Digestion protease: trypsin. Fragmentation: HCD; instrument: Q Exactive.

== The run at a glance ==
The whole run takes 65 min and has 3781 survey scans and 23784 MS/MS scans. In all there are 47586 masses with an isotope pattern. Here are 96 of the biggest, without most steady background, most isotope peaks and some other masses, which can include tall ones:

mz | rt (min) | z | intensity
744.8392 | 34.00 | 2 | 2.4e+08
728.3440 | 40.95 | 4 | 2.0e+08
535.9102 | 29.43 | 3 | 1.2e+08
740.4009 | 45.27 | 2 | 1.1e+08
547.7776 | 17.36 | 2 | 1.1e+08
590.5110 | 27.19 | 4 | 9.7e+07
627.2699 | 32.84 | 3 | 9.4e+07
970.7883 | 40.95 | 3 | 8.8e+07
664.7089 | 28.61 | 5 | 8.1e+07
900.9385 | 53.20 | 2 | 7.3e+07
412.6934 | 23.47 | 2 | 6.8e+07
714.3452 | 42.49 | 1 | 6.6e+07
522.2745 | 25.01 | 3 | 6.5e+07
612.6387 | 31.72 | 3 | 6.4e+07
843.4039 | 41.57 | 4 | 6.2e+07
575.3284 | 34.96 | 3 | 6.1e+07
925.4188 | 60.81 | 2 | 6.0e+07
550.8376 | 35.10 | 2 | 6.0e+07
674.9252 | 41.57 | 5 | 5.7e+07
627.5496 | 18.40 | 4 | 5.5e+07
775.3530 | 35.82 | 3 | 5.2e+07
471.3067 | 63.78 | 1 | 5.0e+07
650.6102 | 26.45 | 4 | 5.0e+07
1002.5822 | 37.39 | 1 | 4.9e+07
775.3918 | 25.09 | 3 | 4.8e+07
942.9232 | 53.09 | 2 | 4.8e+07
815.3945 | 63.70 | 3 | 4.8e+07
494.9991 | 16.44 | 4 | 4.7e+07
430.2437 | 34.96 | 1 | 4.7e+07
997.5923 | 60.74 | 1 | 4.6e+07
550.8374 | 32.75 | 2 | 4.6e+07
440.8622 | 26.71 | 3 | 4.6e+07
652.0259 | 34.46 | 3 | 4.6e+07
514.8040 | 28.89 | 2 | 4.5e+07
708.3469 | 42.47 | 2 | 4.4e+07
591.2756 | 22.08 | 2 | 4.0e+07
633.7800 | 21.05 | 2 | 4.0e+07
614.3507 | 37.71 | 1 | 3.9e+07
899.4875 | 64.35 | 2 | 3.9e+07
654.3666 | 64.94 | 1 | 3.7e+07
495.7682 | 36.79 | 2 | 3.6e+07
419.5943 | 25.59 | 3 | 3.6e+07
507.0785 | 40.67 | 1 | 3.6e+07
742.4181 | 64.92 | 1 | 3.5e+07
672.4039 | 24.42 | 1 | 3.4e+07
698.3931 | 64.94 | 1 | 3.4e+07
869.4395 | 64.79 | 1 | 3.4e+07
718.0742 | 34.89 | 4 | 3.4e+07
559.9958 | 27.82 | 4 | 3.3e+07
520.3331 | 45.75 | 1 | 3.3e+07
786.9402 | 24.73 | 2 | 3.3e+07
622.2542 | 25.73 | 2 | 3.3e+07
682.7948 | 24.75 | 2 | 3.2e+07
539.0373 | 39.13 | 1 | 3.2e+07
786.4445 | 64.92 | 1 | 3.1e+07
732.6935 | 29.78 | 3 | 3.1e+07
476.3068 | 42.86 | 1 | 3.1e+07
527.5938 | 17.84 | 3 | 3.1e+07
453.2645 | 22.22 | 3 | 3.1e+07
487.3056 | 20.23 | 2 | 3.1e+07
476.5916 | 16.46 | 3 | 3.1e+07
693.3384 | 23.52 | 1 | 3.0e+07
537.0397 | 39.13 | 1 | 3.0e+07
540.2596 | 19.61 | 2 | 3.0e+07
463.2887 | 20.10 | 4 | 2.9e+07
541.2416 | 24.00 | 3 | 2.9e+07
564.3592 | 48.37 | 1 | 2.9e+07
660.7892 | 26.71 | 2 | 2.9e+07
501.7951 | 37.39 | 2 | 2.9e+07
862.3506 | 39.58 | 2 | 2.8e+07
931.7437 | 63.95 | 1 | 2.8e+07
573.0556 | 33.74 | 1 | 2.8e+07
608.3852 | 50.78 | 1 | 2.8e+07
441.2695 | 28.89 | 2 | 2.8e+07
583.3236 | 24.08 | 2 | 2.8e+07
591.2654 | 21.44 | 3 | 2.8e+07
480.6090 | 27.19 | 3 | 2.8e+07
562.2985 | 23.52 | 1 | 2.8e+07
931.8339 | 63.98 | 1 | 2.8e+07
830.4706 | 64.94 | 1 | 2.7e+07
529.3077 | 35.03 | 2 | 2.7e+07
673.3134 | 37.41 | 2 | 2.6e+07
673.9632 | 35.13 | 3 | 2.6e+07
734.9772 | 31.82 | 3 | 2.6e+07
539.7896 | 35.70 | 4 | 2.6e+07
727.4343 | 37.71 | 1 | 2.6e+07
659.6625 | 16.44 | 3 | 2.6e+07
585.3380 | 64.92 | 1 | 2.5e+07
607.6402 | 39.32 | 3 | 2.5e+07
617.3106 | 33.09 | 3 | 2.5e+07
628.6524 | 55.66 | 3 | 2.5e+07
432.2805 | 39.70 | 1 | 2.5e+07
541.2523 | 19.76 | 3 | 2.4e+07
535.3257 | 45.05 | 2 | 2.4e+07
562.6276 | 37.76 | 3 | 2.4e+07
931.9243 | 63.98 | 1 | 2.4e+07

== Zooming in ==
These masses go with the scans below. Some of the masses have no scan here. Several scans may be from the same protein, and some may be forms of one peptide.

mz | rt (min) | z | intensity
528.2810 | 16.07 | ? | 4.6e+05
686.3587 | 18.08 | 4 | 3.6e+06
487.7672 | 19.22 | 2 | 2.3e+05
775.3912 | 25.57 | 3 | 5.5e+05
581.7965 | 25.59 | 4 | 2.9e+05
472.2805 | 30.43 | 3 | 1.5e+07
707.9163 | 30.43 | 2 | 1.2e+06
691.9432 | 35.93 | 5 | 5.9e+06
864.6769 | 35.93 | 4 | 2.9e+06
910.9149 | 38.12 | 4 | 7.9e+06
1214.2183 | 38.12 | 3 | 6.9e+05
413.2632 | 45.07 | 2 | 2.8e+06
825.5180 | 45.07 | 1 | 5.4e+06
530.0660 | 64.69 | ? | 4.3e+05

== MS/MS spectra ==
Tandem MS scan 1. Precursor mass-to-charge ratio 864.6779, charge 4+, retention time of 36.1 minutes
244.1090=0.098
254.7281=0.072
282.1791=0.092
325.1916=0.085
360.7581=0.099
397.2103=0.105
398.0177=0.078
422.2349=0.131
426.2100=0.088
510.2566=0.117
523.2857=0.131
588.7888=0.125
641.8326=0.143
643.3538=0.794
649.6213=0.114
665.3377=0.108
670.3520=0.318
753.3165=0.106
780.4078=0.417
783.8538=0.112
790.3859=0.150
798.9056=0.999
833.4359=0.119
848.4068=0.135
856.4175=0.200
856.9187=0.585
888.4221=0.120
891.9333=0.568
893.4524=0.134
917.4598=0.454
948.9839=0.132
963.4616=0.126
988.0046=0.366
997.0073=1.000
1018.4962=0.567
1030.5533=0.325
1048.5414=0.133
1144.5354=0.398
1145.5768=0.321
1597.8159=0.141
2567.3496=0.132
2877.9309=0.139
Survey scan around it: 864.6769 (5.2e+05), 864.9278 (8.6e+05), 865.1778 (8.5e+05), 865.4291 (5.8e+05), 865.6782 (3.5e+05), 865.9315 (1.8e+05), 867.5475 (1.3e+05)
Putative IDs: {"TPPAGVFYQGWSATPIAN[+0.9840]GSLGHDIHHPRGDAK": 0.90}
Explained peaks: 997.0073 (y19^2+); 798.9056 (y15^2+); 643.3538 (y6); 891.9333 (y17^2+); 1018.4962 (b10); 917.4598 (y8); 780.4078 (y7); 988.0046 (y19-H2O^2+); 1030.5533 (y9); 1145.5768 (y10); 670.3520 (b7); 856.4175 (y16^2+); 790.3859 (y15-NH3^2+); 641.8326 (y11^2+); 523.2857 (b6); 397.2103 (internal PIAN[+0.9840]); 244.1090 (internal GW); 282.1791 (internal PIA); 426.2100 (internal PRGD)

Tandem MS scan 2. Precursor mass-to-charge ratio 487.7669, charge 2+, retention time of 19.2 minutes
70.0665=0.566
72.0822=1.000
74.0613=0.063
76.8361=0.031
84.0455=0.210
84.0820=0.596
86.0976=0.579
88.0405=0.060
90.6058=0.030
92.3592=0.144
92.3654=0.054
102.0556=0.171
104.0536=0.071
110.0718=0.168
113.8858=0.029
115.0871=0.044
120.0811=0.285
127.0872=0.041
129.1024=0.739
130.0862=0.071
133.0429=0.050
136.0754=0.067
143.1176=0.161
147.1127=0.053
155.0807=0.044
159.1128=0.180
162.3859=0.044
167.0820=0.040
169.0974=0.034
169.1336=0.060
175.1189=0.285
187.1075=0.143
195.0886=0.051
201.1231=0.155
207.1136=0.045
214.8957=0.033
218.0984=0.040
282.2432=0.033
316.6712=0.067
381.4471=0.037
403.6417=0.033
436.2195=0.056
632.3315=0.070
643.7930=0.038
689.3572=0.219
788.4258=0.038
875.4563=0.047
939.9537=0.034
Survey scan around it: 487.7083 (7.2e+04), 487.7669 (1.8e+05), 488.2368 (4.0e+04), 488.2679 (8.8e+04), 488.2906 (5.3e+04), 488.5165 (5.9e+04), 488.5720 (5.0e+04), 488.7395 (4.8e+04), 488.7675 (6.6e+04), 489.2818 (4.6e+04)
Putative IDs: {"VSVEDARAK": 0.70}
Explained peaks: 72.0822 (immonium V); 129.1024 (y1-H2O); 84.0820 (immonium K-NH3); 689.3572 (y6); 84.0455 (immonium E-H2O); 159.1128 (a2); 102.0556 (immonium E); 201.1231 (y2-NH3); 187.1075 (b2); 130.0862 (y1-NH3); 88.0405 (immonium D); 147.1127 (y1); 875.4563 (y8); 788.4258 (y7); 169.0974 (b2-H2O)

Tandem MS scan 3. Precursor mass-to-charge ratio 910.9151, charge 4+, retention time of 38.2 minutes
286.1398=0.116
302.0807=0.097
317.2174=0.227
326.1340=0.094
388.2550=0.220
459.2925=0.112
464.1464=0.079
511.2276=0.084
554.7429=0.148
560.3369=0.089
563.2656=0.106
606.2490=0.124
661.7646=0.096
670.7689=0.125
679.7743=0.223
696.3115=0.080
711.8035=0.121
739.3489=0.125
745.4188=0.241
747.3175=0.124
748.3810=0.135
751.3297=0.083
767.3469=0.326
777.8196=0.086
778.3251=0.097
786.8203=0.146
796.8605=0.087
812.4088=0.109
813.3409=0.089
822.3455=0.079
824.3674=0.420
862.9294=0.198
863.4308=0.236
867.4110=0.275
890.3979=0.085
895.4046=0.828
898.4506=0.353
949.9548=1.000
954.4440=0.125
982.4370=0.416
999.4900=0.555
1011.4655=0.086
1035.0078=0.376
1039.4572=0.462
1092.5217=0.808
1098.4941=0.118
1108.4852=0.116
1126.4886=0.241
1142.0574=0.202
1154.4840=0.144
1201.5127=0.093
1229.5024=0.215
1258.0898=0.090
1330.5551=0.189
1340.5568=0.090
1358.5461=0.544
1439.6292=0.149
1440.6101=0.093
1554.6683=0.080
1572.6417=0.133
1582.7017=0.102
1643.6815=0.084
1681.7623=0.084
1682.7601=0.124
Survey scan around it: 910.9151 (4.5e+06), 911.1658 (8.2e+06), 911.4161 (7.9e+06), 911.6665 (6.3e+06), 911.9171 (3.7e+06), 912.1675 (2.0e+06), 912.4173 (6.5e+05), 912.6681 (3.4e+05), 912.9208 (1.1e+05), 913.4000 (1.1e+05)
Putative IDs: {"AGYRDGFGASGSCEVDAVCATQSGTRAYDNATAAVAK": 0.99}
Explained peaks: 949.9548 (y19^2+); 895.4046 (b9); 1092.5217 (y22^2+); 999.4900 (y20^2+); 1358.5461 (b14); 1039.4572 (b11); 824.3674 (b8); 982.4370 (b10); 1035.0078 (y21^2+); 898.4506 (y18^2+); 767.3469 (b7); 867.4110 (a9); 745.4188 (y8); 1126.4886 (b12); 863.4308 (y17^2+ isotope); 317.2174 (y3); 679.7743 (b14^2+); 388.2550 (y4); 1229.5024 (b13); 1142.0574 (y23^2+); 862.9294 (y17^2+); 1330.5551 (a14); 554.7429 (b12-H2O^2+); 786.8203 (b16^2+); 748.3810 (y15^2+); 1572.6417 (b16); 670.7689 (b14-H2O^2+); 739.3489 (a7); 954.4440 (a10); 606.2490 (b13-H2O^2+); 1098.4941 (a12); 1108.4852 (b12-H2O); 286.1398 (internal VDA); 459.2925 (y5); 812.4088 (y16^2+); 778.3251 (b16-H2O^2+ isotope); 1201.5127 (a13); 1258.0898 (y25^2+); 813.3409 (b17-H2O^2+); 560.3369 (y6); 1011.4655 (a11); 777.8196 (b16-H2O^2+); 511.2276 (b11-H2O^2+); 1643.6815 (b17); 822.3455 (b17^2+)

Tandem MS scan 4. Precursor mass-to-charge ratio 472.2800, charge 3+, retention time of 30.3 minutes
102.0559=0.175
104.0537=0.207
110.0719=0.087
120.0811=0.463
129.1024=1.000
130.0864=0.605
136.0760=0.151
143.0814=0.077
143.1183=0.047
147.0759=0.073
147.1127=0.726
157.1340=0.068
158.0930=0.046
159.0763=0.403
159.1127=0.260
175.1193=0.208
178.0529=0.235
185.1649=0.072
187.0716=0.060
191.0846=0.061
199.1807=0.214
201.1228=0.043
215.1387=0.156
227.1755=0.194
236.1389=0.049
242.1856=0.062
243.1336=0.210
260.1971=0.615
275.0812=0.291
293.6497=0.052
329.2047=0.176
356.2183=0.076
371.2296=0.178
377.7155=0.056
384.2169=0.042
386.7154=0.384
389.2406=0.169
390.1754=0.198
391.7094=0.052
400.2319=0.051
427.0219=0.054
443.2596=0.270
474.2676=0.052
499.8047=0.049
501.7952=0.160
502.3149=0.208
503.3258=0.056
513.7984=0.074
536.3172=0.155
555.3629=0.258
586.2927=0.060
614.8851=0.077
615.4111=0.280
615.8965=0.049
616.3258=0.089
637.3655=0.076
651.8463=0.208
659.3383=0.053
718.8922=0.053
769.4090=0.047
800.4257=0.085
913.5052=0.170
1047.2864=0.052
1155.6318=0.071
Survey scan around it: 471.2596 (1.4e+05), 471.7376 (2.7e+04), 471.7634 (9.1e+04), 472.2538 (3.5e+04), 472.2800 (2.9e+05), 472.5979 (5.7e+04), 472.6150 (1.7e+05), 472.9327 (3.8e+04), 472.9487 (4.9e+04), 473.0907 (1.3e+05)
Putative IDs: {"DAKRDTLLLELK": 0.99}
Explained peaks: 129.1024 (y1-H2O); 147.1127 (y1); 260.1971 (y2); 130.0864 (y1-NH3); 159.0763 (a2); 615.4111 (y5); 502.3149 (y4); 371.2296 (y3-H2O); 102.0559 (immonium E); 913.5052 (b8); 389.2406 (y3); 800.4257 (b7); 614.8851 (y10^2+); 356.2183 (internal LLE); 513.7984 (b9^2+); 1155.6318 (b10); 242.1856 (y2-H2O); 187.0716 (b2); 586.2927 (b5); 293.6497 (b5^2+); 391.7094 (b7-H2O^2+); 400.2319 (internal KRD); 236.1389 (b4^2+)

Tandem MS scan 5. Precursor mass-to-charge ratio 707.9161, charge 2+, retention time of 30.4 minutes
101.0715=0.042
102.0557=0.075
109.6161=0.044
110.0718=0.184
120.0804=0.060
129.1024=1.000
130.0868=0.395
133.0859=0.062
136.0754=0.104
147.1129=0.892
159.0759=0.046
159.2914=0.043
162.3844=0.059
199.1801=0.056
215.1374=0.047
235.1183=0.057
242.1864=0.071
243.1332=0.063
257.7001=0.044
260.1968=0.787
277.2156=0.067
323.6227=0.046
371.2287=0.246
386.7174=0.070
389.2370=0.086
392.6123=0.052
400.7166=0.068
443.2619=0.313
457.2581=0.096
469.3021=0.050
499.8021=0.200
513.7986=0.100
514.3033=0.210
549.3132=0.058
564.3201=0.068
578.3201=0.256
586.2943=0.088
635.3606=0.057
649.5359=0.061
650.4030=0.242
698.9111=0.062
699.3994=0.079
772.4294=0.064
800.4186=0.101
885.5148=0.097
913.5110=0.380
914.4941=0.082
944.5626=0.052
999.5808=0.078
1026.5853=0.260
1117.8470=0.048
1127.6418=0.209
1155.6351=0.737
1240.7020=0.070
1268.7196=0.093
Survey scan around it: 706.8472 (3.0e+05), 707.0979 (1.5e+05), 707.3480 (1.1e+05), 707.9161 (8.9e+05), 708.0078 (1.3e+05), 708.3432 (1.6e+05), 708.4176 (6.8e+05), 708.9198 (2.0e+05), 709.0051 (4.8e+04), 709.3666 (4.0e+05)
Same neutral mass as scan 4, at another charge and at about the same time. Shared peaks include scan 4's b5, b7, b8, b9^2+, b10, y1, y2 and y3.
Putative IDs: {"DAKRDTLLLELK": 0.99}
Explained peaks: 129.1024 (y1-H2O); 147.1129 (y1); 260.1968 (y2); 1155.6351 (b10); 130.0868 (y1-NH3); 913.5110 (b8); 1026.5853 (b9); 578.3201 (b10^2+); 371.2287 (y3-H2O); 650.4030 (y11^2+); 1127.6418 (a10); 800.4186 (b7); 513.7986 (b9^2+); 885.5148 (a8); 457.2581 (b8^2+); 1268.7196 (b11); 586.2943 (b5); 389.2370 (y3); 699.3994 (precursor-NH3^2+); 102.0557 (immonium E); 242.1864 (y2-H2O); 400.7166 (b7^2+); 772.4294 (a7); 243.1332 (internal LE); 698.9111 (precursor-H2O^2+); 944.5626 (y8); 469.3021 (internal LLLE); 215.1374 (internal TL); 159.0759 (a2)

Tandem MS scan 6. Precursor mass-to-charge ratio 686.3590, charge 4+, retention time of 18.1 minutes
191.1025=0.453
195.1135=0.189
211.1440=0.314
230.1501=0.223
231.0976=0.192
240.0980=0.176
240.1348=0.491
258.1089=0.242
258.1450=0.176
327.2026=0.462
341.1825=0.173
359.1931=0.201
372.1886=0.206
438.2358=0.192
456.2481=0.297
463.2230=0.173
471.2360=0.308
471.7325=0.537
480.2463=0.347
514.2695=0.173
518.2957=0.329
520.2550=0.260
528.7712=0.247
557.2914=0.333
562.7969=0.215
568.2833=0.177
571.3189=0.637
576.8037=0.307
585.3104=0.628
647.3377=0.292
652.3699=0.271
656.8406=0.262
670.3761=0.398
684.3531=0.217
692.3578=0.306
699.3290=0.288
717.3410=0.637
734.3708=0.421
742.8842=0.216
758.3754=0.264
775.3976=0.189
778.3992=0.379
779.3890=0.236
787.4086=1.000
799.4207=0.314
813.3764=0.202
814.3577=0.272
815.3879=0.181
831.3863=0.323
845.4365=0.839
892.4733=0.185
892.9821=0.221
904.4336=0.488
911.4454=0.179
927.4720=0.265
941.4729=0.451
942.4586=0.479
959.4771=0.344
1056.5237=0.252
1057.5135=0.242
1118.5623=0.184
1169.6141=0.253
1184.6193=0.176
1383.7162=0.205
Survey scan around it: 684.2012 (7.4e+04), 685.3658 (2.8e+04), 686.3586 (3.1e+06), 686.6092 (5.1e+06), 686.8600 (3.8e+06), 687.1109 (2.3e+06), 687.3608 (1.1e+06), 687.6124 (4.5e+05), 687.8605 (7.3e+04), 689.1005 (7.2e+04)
Putative IDs: not identified

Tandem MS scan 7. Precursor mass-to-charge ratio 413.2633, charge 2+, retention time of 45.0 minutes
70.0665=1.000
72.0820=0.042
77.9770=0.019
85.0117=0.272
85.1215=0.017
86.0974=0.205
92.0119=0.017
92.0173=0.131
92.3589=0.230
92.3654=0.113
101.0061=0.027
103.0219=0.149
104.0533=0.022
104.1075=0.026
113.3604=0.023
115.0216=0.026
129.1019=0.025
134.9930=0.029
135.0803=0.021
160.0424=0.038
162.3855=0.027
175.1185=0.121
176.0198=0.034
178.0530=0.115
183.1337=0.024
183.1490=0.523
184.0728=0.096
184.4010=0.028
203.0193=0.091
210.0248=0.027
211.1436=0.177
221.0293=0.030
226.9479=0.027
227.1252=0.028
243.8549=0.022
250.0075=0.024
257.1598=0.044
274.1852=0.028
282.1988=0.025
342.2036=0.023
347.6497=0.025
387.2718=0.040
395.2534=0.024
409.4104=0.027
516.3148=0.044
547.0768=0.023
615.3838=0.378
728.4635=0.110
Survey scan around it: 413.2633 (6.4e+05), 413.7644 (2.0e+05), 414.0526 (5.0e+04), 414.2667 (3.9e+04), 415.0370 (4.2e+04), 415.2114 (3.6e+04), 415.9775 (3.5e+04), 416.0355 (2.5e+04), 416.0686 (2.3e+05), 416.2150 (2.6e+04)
Putative IDs: {"LPVEIVR": 0.95}
Explained peaks: 70.0665 (immonium P); 183.1490 (a2); 615.3838 (y5); 86.0974 (immonium L/I); 211.1436 (b2); 175.1185 (y1); 257.1598 (y2-NH3); 516.3148 (y4); 72.0820 (immonium V); 387.2718 (y3); 274.1852 (y2); 342.2036 (internal VEI)

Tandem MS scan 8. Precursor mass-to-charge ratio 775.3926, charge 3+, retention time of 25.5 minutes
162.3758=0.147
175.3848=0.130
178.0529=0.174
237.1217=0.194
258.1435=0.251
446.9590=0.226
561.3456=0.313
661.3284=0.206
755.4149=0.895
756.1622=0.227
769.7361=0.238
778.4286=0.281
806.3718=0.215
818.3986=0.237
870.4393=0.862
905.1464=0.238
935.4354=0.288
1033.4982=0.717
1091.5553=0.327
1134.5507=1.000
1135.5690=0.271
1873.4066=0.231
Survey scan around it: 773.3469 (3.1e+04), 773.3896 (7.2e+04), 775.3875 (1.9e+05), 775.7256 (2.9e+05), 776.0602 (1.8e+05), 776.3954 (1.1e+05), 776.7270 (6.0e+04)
Putative IDs: {"KYSQGNVSAVGVTYDGHTALTR": 0.90}
Explained peaks: 1134.5507 (y10); 755.4149 (y7); 870.4393 (y8); 1033.4982 (y9); 1091.5553 (b11); 561.3456 (y5); 258.1435 (internal VSA)

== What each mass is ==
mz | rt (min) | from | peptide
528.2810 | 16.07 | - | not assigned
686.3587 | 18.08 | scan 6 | not assigned
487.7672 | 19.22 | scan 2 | VSVEDARAK (uncertain)
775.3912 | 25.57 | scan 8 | KYSQGNVSAVGVTYDGHTALTR
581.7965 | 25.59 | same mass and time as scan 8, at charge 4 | KYSQGNVSAVGVTYDGHTALTR
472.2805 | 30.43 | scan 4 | DAKRDTLLLELK
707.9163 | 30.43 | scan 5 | DAKRDTLLLELK
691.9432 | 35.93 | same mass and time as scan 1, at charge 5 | TPPAGVFYQGWSATPIAN[+0.9840]GSLGHDIHHPRGDAK
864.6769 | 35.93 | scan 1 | TPPAGVFYQGWSATPIAN[+0.9840]GSLGHDIHHPRGDAK
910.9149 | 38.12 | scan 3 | AGYRDGFGASGSCEVDAVCATQSGTRAYDNATAAVAK
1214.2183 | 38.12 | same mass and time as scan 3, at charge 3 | AGYRDGFGASGSCEVDAVCATQSGTRAYDNATAAVAK
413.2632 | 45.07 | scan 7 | LPVEIVR
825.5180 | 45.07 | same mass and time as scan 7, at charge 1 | LPVEIVR
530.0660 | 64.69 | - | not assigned